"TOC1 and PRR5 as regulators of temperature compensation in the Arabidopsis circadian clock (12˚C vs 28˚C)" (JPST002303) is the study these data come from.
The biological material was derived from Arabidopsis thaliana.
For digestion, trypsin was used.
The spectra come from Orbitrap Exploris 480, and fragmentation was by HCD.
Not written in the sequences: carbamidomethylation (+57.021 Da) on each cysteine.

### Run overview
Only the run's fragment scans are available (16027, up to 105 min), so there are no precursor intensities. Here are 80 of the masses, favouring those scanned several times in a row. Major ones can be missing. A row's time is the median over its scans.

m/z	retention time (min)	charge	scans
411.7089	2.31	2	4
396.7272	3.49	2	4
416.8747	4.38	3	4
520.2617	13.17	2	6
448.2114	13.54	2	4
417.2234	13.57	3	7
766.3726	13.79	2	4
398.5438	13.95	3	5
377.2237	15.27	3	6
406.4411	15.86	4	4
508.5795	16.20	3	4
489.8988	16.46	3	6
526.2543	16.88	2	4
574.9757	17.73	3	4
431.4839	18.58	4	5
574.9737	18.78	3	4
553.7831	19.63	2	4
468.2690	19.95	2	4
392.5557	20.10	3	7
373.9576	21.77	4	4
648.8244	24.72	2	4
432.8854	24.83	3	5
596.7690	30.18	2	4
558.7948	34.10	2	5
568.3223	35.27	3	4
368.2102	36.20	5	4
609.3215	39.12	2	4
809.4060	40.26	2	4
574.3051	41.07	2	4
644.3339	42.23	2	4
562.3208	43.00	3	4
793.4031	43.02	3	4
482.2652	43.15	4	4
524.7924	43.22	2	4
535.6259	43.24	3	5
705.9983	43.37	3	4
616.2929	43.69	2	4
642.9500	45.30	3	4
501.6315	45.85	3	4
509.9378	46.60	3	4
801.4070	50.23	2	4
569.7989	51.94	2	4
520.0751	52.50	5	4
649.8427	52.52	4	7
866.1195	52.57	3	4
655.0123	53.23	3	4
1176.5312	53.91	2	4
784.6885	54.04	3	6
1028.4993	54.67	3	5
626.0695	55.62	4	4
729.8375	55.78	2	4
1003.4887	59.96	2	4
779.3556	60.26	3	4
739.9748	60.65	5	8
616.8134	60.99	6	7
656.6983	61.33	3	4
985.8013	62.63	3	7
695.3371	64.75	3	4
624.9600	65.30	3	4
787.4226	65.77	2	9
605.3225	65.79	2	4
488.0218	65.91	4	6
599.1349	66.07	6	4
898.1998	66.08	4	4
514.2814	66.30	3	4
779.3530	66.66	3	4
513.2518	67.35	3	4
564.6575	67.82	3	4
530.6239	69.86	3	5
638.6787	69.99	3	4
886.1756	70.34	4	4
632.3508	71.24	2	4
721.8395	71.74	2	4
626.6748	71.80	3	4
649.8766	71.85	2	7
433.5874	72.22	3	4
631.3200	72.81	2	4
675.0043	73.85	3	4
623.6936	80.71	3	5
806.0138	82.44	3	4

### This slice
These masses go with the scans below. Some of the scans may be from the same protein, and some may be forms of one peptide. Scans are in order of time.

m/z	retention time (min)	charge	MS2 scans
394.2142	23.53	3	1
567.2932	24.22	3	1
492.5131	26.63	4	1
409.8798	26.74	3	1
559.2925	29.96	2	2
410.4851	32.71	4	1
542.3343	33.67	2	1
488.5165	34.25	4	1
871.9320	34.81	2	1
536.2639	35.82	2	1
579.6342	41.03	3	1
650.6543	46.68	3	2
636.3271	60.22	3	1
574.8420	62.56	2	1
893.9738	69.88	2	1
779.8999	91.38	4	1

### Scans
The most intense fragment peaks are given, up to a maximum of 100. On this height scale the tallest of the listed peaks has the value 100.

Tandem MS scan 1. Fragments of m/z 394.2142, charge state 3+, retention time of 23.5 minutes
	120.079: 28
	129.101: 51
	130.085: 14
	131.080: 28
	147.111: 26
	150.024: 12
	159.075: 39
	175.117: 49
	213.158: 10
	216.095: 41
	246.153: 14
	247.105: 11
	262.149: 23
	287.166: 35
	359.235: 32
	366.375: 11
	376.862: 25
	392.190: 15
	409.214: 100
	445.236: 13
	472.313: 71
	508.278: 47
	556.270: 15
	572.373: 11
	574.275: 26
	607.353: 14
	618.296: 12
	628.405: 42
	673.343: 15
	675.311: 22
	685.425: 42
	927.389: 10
Putative peptide: SKGTAEVVFSR, 99%
Fragment ions: 120.079 [F immonium], 175.117 [y1], 262.149 [y2], 287.166 [int KGT], 392.190 [y3-NH3], 409.214 [y3], 445.236 [b5], 508.278 [y4], 556.270 [b6-H2O], 574.275 [b6], 607.353 [y5], 673.343 [b7]

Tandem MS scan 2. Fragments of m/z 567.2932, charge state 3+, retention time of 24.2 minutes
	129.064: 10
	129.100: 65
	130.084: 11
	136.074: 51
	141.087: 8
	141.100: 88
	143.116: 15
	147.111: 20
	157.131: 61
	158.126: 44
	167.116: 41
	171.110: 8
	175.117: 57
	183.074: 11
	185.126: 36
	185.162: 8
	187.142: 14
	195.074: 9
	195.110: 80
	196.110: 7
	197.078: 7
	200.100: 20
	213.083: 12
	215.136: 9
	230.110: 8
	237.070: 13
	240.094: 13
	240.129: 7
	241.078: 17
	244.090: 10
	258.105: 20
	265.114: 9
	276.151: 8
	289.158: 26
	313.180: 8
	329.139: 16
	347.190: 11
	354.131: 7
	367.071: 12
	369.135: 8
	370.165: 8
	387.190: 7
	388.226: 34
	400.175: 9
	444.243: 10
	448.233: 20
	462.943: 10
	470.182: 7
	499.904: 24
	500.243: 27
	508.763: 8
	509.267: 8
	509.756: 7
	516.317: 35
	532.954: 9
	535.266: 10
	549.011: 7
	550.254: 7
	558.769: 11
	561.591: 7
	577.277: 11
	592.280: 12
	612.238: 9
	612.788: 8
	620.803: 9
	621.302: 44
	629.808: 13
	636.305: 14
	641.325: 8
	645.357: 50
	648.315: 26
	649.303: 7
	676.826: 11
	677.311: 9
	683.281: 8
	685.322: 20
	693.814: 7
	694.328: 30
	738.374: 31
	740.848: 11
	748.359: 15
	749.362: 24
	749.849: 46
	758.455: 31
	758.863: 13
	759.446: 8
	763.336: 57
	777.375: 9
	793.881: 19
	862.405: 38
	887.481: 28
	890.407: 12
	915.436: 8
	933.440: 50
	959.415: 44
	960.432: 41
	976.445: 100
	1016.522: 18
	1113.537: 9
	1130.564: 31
Putative peptide: LAQEQNEEIEKVNR, 99%
Fragment ions: 157.131 [a2], 167.116 [b2-H2O], 175.117 [y1], 185.126 [b2], 289.158 [y2], 313.180 [b3], 329.139 [int AQE], 388.226 [y3], 444.243 [y7²⁺], 508.763 [y8²⁺], 509.267 [y8²⁺ 13C], 516.317 [y4], 620.803 [y10-H2O²⁺], 621.302 [y10-NH3²⁺], 629.808 [y10²⁺], 645.357 [y5], 685.322 [y11-H2O²⁺], 694.328 [y11²⁺], 749.362 [y12-H2O²⁺], 749.849 [y12-NH3²⁺], 793.881 [y13²⁺], 887.481 [y7], 1016.522 [y8], 1113.537 [y9-NH3], 1130.564 [y9]

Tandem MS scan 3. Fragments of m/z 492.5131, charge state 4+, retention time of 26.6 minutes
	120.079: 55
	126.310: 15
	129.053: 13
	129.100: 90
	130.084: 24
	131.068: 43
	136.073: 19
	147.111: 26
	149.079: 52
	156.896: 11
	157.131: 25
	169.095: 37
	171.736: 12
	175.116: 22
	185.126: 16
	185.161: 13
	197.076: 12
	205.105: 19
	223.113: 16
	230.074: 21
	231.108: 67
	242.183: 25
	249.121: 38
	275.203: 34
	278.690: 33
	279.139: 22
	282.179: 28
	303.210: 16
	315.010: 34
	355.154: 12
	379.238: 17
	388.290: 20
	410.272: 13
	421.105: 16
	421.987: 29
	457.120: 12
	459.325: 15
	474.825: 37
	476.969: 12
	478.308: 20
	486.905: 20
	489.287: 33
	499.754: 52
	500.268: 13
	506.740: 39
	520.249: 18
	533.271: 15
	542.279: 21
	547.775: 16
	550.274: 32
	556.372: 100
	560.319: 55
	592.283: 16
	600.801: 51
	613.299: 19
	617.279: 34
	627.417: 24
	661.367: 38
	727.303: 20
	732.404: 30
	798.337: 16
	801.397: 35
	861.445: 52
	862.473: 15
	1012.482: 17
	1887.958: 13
Putative peptide: KHIVGM[+15.9949]TGDGVNDAPALKK, 98%
Fragment ions: 129.100 [y1-H2O], 130.084 [y1-NH3], 147.111 [y1], 230.074 [int GDG], 275.203 [y2], 278.690 [y5²⁺], 282.179 [int PAL], 355.154 [int DAPA], 379.238 [b3], 388.290 [y3], 410.272 [int PALK], 459.325 [y4], 478.308 [b4], 506.740 [b10²⁺], 547.775 [b11-NH3²⁺], 556.372 [y5], 613.299 [b12²⁺], 627.417 [y6], 1012.482 [b10]
Probably mixed in: EFTTHEATAWRK [z=3] - 303.210 [y2], 489.287 [y3], 560.319 [y4], 661.367 [y5], 732.404 [y6], 861.445 [y7]

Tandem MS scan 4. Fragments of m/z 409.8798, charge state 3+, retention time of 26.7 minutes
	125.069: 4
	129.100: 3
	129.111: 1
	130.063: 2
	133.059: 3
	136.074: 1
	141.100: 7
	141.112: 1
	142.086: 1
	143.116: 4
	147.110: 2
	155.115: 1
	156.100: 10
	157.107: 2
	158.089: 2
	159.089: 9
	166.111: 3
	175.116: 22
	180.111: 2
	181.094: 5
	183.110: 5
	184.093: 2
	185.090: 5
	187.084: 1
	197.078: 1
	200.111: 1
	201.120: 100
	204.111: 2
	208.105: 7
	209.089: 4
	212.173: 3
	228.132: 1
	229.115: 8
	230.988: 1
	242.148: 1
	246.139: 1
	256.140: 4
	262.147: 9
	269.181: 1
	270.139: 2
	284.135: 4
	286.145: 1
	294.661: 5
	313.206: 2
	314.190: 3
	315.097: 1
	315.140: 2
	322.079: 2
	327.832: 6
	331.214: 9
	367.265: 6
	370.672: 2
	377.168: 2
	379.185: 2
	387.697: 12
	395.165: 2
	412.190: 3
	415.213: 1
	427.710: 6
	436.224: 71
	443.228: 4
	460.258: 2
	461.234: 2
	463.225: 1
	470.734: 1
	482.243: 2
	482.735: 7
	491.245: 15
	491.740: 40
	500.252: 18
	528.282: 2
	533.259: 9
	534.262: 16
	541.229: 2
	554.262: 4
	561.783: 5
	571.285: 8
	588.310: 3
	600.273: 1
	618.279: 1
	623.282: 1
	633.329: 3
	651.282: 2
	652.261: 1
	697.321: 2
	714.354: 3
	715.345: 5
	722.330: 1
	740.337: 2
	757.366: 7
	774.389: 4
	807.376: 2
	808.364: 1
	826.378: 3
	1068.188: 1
Putative peptide: DIQPWQERR, 99%
Fragment ions: 129.111 [R immonium], 157.107 [y1-H2O], 158.089 [y1-NH3], 159.089 [W immonium], 166.111 [y2²⁺], 175.116 [y1], 201.120 [a2], 229.115 [b2], 242.148 [int IQ], 256.140 [int PW-CO], 284.135 [int PW], 286.145 [y4-NH3²⁺], 294.661 [y4²⁺], 313.206 [y2-H2O], 314.190 [y2-NH3], 315.140 [int WQ], 331.214 [y2], 379.185 [y5-NH3²⁺], 387.697 [y5²⁺], 412.190 [int QPW], 427.710 [y6-NH3²⁺], 436.224 [y6²⁺], 443.228 [y3-NH3], 460.258 [y3], 491.245 [y7-H2O²⁺], 491.740 [y7-NH3²⁺], 500.252 [y7²⁺], 541.229 [int PWQE], 571.285 [y4-NH3], 588.310 [y4], 757.366 [y5-NH3], 774.389 [y5]

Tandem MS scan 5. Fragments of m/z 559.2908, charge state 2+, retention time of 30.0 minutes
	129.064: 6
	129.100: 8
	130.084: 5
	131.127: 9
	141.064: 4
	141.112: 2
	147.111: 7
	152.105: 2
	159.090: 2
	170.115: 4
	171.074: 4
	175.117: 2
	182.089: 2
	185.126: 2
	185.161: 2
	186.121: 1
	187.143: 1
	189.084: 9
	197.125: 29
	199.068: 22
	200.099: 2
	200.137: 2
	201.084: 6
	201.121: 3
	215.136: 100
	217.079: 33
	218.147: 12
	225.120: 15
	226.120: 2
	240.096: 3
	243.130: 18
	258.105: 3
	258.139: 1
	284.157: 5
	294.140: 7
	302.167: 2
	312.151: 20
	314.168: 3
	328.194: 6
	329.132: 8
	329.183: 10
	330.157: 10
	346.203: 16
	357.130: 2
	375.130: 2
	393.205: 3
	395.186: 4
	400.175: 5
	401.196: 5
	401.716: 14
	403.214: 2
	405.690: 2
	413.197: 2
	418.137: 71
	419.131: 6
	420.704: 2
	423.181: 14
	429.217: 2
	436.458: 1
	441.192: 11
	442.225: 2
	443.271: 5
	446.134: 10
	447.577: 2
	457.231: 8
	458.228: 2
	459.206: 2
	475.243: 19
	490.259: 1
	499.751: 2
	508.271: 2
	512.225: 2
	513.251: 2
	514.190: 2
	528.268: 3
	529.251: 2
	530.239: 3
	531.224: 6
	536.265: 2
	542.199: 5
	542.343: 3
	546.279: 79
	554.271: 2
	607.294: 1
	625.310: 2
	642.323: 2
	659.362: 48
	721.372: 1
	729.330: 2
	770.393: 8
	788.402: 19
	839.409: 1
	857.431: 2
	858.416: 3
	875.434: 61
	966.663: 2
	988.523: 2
Putative peptide: ELSEIAEQAK, 99%
Fragment ions: 129.100 [y1-H2O], 130.084 [y1-NH3], 147.111 [y1], 185.126 [int IA], 189.084 [int SE-CO], 199.068 [int SE-H2O], 200.099 [int QA], 200.137 [y2-H2O], 201.084 [int AE], 201.121 [y2-NH3], 215.136 [a2], 217.079 [int SE], 218.147 [y2], 225.120 [b2-H2O], 240.096 [int EQ-H2O], 243.130 [b2], 258.105 [int EQ], 302.167 [a3], 312.151 [b3-H2O], 314.168 [int EIA], 328.194 [y3-H2O], 330.157 [b3], 346.203 [y3], 400.175 [int AEQA], 401.196 [int SEIA], 429.217 [y8-H2O²⁺], 441.192 [b4-H2O], 442.225 [int IAEQ], 457.231 [y4-H2O], 459.206 [b4], 475.243 [y4], 528.268 [y5-H2O], 529.251 [y5-NH3], 546.279 [y5], 554.271 [b5-H2O], 625.310 [b6-H2O], 659.362 [y6], 770.393 [y7-H2O], 788.402 [y7], 857.431 [y8-H2O], 875.434 [y8], 988.523 [y9]

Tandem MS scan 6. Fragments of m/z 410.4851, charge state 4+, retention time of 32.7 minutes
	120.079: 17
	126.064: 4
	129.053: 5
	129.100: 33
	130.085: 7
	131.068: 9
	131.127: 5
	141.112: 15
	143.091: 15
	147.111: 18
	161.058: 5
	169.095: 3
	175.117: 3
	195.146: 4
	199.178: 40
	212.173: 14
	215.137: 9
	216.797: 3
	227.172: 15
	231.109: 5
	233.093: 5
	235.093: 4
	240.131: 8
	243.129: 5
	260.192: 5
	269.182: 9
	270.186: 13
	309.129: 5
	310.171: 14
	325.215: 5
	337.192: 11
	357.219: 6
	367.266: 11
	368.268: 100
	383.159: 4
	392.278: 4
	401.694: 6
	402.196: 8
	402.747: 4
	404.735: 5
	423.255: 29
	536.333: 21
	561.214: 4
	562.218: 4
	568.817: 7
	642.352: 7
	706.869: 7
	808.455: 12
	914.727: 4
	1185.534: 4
Putative peptide: IIEFAEKPKGEHLK, 90%
Fragment ions: 120.079 [F immonium], 129.100 [y1-H2O], 130.085 [y1-NH3], 147.111 [y1], 199.178 [a2], 227.172 [b2], 260.192 [y2], 404.735 [y7²⁺], 568.817 [y10²⁺], 642.352 [y11²⁺], 706.869 [y12²⁺], 808.455 [y7]

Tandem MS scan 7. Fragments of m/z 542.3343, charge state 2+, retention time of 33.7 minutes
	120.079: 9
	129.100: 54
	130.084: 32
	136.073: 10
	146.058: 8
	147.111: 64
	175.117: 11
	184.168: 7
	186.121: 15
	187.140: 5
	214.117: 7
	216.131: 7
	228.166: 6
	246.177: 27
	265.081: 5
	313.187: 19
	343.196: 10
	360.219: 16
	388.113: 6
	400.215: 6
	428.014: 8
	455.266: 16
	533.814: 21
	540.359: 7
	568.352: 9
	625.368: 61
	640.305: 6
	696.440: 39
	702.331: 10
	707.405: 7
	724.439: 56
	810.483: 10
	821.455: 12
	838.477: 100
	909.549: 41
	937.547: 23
Putative peptide: RALNLGVNVK, 99%
Fragment ions: 129.100 [y1-H2O], 130.084 [y1-NH3], 147.111 [y1], 186.121 [int VN-CO], 214.117 [int VN], 228.166 [y2-H2O], 246.177 [y2], 313.187 [b6²⁺], 343.196 [y3-NH3], 360.219 [y3], 455.266 [b4], 533.814 [precursor-NH3²⁺], 568.352 [b5], 625.368 [b6], 696.440 [a7], 707.405 [b7-NH3], 724.439 [b7], 810.483 [a8], 821.455 [b8-NH3], 838.477 [b8], 909.549 [a9], 937.547 [b9]

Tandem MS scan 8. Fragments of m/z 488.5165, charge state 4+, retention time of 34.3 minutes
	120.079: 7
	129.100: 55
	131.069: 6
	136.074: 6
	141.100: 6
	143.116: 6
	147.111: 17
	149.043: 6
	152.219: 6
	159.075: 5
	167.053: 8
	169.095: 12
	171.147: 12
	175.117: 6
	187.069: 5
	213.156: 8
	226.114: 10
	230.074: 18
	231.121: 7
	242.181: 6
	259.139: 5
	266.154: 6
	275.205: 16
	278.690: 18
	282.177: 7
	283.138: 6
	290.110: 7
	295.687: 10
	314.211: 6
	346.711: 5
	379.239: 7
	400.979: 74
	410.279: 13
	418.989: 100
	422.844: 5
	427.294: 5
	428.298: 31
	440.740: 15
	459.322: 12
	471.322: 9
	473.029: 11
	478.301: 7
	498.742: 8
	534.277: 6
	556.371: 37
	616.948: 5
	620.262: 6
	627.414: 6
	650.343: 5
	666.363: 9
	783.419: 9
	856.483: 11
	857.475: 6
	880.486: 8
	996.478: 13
Against scan 3, this peptide measures about 15.99 Da lighter. Recurring here: that scan's b3, b4, y1, y2, y4, y5, y5²⁺ and y6. Moved by the same mass, divided by the ion's charge: scan 3's b10 to 996.478, b10²⁺ to 498.742.
Putative peptide: KHIVGMTGDGVNDAPALKK, 99%
Fragment ions: 129.100 [y1-H2O], 147.111 [y1], 230.074 [int GDG], 266.154 [b2], 275.205 [y2], 278.690 [y5²⁺], 282.177 [int PAL], 314.211 [y6²⁺], 379.239 [b3], 459.322 [y4], 478.301 [b4], 498.742 [b10²⁺], 556.371 [y5], 627.414 [y6], 666.363 [b6], 856.483 [y8], 996.478 [b10]

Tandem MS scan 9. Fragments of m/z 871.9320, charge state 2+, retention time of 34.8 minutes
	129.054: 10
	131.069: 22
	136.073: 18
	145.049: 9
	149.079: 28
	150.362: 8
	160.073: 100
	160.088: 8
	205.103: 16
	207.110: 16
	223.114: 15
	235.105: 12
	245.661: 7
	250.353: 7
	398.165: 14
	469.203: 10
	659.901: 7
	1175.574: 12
Putative peptide: AYYAVEEVKENATQK, 90%
Fragment ions: 136.073 [Y immonium], 207.110 [a2], 235.105 [b2], 398.165 [b3], 469.203 [b4], 1175.574 [y10]

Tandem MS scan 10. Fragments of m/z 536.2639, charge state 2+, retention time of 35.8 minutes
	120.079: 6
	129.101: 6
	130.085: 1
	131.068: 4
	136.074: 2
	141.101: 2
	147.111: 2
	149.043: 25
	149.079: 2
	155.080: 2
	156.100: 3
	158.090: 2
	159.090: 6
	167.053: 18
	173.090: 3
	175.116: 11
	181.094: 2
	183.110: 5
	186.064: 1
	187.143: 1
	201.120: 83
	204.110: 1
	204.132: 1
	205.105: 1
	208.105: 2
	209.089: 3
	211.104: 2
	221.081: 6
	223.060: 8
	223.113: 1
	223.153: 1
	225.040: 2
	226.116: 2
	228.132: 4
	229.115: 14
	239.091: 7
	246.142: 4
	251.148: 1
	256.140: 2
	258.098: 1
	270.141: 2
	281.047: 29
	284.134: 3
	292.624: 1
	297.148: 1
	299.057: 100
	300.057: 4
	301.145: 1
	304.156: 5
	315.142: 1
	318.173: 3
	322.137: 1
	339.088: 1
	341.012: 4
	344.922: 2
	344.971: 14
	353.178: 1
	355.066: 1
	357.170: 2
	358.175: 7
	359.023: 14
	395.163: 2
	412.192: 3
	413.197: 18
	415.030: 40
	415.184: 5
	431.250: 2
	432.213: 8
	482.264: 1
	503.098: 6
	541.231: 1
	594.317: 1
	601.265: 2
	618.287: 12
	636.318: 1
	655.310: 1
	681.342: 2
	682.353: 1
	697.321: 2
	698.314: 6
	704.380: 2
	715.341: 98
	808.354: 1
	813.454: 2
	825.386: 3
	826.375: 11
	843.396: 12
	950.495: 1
Against scan 4, this peptide measures about 156.10 Da lighter. The peaks in common include that scan's b2 and y1. Shifted by that mass, divided by the ion's charge: scan 4's y3 to 304.156 (y2 here), y4 to 432.213 (y3 here), y5 to 618.287 (y4 here), y6²⁺ to 358.175 (y5²⁺ here).
Putative peptide: DIQPWQER, 99%
Fragment ions: 158.090 [y1-NH3], 159.090 [W immonium], 175.116 [y1], 201.120 [a2], 211.104 [b2-H2O], 226.116 [int QP], 229.115 [b2], 256.140 [int PW-CO], 284.134 [int PW], 304.156 [y2], 315.142 [int WQ], 357.170 [b3], 358.175 [y5²⁺], 412.192 [int QPW], 413.197 [y6-H2O²⁺], 415.184 [y3-NH3], 432.213 [y3], 541.231 [int PWQE], 601.265 [y4-NH3], 618.287 [y4], 698.314 [y5-NH3], 715.341 [y5], 825.386 [y6-H2O], 826.375 [y6-NH3], 843.396 [y6]

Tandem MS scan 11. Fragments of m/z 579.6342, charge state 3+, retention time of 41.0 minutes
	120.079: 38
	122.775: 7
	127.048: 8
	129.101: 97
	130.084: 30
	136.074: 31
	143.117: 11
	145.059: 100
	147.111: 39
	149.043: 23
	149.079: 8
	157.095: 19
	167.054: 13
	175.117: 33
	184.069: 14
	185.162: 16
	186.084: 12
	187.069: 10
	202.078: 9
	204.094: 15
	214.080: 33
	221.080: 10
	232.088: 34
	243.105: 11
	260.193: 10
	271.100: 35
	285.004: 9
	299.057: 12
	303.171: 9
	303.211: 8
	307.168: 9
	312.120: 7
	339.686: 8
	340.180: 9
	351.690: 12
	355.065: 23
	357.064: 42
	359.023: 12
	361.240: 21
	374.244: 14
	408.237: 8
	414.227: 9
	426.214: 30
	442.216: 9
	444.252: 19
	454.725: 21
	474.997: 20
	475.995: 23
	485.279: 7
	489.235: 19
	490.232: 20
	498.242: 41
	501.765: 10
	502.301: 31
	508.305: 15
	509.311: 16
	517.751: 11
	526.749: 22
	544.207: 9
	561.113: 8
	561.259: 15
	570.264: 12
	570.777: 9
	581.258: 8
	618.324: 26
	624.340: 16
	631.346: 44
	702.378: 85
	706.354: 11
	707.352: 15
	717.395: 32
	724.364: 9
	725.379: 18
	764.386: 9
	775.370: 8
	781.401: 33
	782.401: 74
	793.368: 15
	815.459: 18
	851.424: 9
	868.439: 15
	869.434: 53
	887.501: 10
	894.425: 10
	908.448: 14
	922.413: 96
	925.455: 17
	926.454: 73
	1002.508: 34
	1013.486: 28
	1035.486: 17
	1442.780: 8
Putative peptide: GSYRELSEIAEQAKR, 99%
Fragment ions: 127.048 [b2-H2O], 136.074 [Y immonium], 145.059 [b2], 175.117 [y1], 303.211 [y2], 307.168 [y5-H2O²⁺], 351.690 [y6²⁺], 374.244 [y3], 408.237 [y7²⁺], 485.279 [y4-NH3], 502.301 [y4], 631.346 [y5], 702.378 [y6], 706.354 [b6], 775.370 [b7-H2O], 793.368 [b7], 815.459 [y7], 894.425 [a8], 922.413 [b8], 1035.486 [b9]

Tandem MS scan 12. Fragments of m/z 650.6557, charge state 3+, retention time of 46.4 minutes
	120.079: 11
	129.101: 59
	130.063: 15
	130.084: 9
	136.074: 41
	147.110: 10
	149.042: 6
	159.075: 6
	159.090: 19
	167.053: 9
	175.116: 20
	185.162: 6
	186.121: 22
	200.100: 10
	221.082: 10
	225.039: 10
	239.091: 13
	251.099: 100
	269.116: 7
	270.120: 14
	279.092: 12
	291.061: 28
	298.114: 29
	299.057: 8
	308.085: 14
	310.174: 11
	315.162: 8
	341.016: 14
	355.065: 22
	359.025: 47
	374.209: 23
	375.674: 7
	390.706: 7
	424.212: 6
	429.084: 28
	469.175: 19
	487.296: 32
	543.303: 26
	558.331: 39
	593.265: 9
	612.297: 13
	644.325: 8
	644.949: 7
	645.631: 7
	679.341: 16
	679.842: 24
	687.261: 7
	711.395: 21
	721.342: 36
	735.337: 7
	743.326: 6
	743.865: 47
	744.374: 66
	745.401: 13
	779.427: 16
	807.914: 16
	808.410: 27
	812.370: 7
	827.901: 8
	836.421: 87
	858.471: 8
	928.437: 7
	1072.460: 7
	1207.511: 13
Putative peptide: DYGKEEREAQWALAQR, 99%
Fragment ions: 136.074 [Y immonium], 159.090 [W immonium], 175.116 [y1], 251.099 [a2], 279.092 [b2], 315.162 [int GKE], 374.209 [y3], 487.296 [y4], 558.331 [y5], 593.265 [b5], 679.341 [y11²⁺], 679.842 [y11²⁺ 13C], 735.337 [y12-NH3²⁺], 743.865 [y12²⁺], 807.914 [y13²⁺], 808.410 [y13²⁺ 13C], 827.901 [y14-NH3²⁺], 836.421 [y14²⁺]

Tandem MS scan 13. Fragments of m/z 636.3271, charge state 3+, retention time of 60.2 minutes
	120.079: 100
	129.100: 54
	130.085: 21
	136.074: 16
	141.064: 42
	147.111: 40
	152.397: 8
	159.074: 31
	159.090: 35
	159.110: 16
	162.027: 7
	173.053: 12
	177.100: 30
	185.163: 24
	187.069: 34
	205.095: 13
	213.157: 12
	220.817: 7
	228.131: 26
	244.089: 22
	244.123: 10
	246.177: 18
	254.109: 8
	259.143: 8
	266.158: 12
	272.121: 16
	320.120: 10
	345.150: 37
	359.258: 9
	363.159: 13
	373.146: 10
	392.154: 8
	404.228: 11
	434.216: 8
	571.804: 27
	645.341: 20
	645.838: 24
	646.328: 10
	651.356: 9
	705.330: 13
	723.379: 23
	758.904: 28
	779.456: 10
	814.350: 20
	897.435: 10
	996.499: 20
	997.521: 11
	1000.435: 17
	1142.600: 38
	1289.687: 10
Putative peptide: ADGFAGVFPEHKYEIVK, 99%
Fragment ions: 120.079 [F immonium], 129.100 [y1-H2O], 130.085 [y1-NH3], 136.074 [Y immonium], 147.111 [y1], 159.074 [a2], 173.053 [int DG], 177.100 [int GF-CO], 185.163 [int IV-CO], 187.069 [b2], 205.095 [int GF], 213.157 [int IV], 228.131 [int AGV], 244.089 [b3], 246.177 [y2], 266.158 [int HK], 320.120 [int DGF], 359.258 [y3], 373.146 [b4-H2O], 571.804 [y9²⁺], 645.341 [y10²⁺], 645.838 [y10²⁺ 13C], 651.356 [y5], 723.379 [y12²⁺], 758.904 [y13²⁺], 779.456 [y6], 1142.600 [y9], 1289.687 [y10]

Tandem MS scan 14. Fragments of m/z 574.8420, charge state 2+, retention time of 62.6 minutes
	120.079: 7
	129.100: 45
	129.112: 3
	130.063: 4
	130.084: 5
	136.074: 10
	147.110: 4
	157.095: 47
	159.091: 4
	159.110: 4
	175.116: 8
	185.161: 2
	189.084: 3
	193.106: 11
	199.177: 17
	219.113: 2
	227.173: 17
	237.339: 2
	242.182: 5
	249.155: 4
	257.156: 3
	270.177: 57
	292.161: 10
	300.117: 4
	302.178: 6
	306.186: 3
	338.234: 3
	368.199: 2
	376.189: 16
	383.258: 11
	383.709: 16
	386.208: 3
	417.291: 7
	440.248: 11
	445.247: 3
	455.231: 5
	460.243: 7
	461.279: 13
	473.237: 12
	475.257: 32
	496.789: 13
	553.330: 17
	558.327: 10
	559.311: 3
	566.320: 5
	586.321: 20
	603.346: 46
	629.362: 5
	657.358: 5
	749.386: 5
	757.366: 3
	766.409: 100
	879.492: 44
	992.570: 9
Putative peptide: VGLLSRFQTK, 90%
Fragment ions: 120.079 [F immonium], 129.100 [a2], 129.112 [R immonium], 130.084 [y1-NH3], 147.110 [y1], 157.095 [b2], 199.177 [int LL-CO], 227.173 [int LL], 242.182 [a3], 270.177 [b3], 383.258 [b4], 383.709 [y6²⁺], 440.248 [y7²⁺], 496.789 [y8²⁺], 566.320 [precursor-NH3²⁺], 749.386 [y6-NH3], 766.409 [y6], 879.492 [y7], 992.570 [y8]

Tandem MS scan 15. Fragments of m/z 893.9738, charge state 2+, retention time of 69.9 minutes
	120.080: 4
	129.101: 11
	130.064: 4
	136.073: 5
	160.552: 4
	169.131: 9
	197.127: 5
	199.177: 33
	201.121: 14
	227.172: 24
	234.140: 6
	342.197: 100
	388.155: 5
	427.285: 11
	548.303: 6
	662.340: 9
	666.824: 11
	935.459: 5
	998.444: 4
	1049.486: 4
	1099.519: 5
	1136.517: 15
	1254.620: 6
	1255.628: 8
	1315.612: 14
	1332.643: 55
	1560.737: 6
Putative peptide: LIDIPVSNCLNSNISK, 99%
Fragment ions: 129.101 [y1-H2O], 169.131 [int PV-CO], 197.127 [int PV], 199.177 [a2], 201.121 [int IS], 227.172 [b2], 234.140 [y2], 342.197 [b3], 548.303 [y5], 662.340 [y6], 666.824 [y12²⁺], 935.459 [y8], 1049.486 [y9], 1136.517 [y10], 1315.612 [y12-NH3], 1332.643 [y12], 1560.737 [y14]

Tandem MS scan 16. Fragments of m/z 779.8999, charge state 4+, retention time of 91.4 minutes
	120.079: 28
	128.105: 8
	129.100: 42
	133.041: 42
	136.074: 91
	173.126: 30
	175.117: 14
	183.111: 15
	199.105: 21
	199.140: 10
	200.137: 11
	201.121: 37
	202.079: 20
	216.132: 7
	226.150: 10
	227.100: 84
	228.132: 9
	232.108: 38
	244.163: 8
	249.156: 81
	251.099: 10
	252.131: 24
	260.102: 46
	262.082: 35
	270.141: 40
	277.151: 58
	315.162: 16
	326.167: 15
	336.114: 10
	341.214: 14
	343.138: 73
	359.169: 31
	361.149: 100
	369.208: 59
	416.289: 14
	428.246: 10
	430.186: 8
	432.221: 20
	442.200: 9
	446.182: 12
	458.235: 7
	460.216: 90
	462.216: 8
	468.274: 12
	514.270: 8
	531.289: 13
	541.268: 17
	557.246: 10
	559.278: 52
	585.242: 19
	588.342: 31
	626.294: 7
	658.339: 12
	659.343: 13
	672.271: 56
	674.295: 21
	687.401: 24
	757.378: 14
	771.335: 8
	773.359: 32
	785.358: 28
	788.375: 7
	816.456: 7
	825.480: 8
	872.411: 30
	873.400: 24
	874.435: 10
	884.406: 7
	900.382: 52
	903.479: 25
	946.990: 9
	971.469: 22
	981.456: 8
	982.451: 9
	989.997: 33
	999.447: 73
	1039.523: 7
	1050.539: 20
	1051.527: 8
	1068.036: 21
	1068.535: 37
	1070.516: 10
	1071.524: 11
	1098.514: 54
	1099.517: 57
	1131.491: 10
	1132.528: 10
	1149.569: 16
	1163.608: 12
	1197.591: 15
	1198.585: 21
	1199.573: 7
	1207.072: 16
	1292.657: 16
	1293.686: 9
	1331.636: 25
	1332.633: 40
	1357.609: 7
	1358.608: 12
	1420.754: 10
Putative peptide: LYISNLDYGVSNEDIKELFSEVGDLKR, 90%
Fragment ions: 120.079 [F immonium], 136.074 [Y immonium], 175.117 [y1], 200.137 [y3-NH3²⁺], 249.156 [a2], 277.151 [b2], 416.289 [y3], 588.342 [y5], 687.401 [y6], 816.456 [y7], 903.479 [y8], 989.997 [y17²⁺], 1039.523 [y18²⁺], 1050.539 [y9], 1068.036 [y19²⁺], 1068.535 [y19²⁺ 13C], 1098.514 [b19-H2O²⁺], 1149.569 [y20²⁺], 1163.608 [y10], 1198.585 [y21-NH3²⁺], 1207.072 [b21-NH3²⁺], 1292.657 [y11], 1420.754 [y12]

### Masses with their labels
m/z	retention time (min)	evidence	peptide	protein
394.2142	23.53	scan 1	SKGTAEVVFSR	ALY2
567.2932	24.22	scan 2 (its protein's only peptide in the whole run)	LAQEQNEEIEKVNR	MOS4 (rests on one peptide)
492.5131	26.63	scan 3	KHIVGM[+15.9949]TGDGVNDAPALKK	AHA2 (or a close relative)
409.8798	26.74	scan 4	DIQPWQERR	psbC
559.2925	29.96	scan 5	ELSEIAEQAK	AHA2 (or a close relative)
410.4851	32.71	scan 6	IIEFAEKPKGEHLK	APS1
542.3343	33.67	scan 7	RALNLGVNVK	AHA2 (or a close relative)
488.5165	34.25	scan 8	KHIVGMTGDGVNDAPALKK	AHA2 (or a close relative)
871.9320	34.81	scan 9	AYYAVEEVKENATQK	RPN8A (or a close relative)
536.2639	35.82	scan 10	DIQPWQER	psbC
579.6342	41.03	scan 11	GSYRELSEIAEQAKR	AHA2 (or a close relative)
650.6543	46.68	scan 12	DYGKEEREAQWALAQR	AHA2
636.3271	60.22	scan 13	ADGFAGVFPEHKYEIVK	AHA2 (or a close relative)
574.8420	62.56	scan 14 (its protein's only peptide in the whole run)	VGLLSRFQTK	At3g02060 (rests on one peptide)
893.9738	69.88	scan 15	LIDIPVSNCLNSNISK	APS1
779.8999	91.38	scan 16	LYISNLDYGVSNEDIKELFSEVGDLKR	ALY2

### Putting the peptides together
- Scans 1 and 16: 2 peptides of THO complex subunit 4B (ALY2, Q8L719). These scans cover residues 110-136 and 147-157 of its 292 residues.
- Scans 3, 5, 7, 8, 11, 12 and 13: 6 peptides of ATPase 2, plasma membrane-type (AHA2, P19456). These scans cover residues 499-508, 558-574, 580-598, 865-880 and 898-912 of its 948 residues. 5 of the peptides could also come from a close relative.
- Scans 4 and 10: 2 peptides of Photosystem II CP43 reaction center protein (psbC, P56778). These scans cover residues 383-391 of its 473 residues.
- Scans 6 and 15: 2 peptides of Glucose-1-phosphate adenylyltransferase small subunit, chloroplastic (APS1, P55228). These scans cover residues 123-138 and 261-274 of its 520 residues.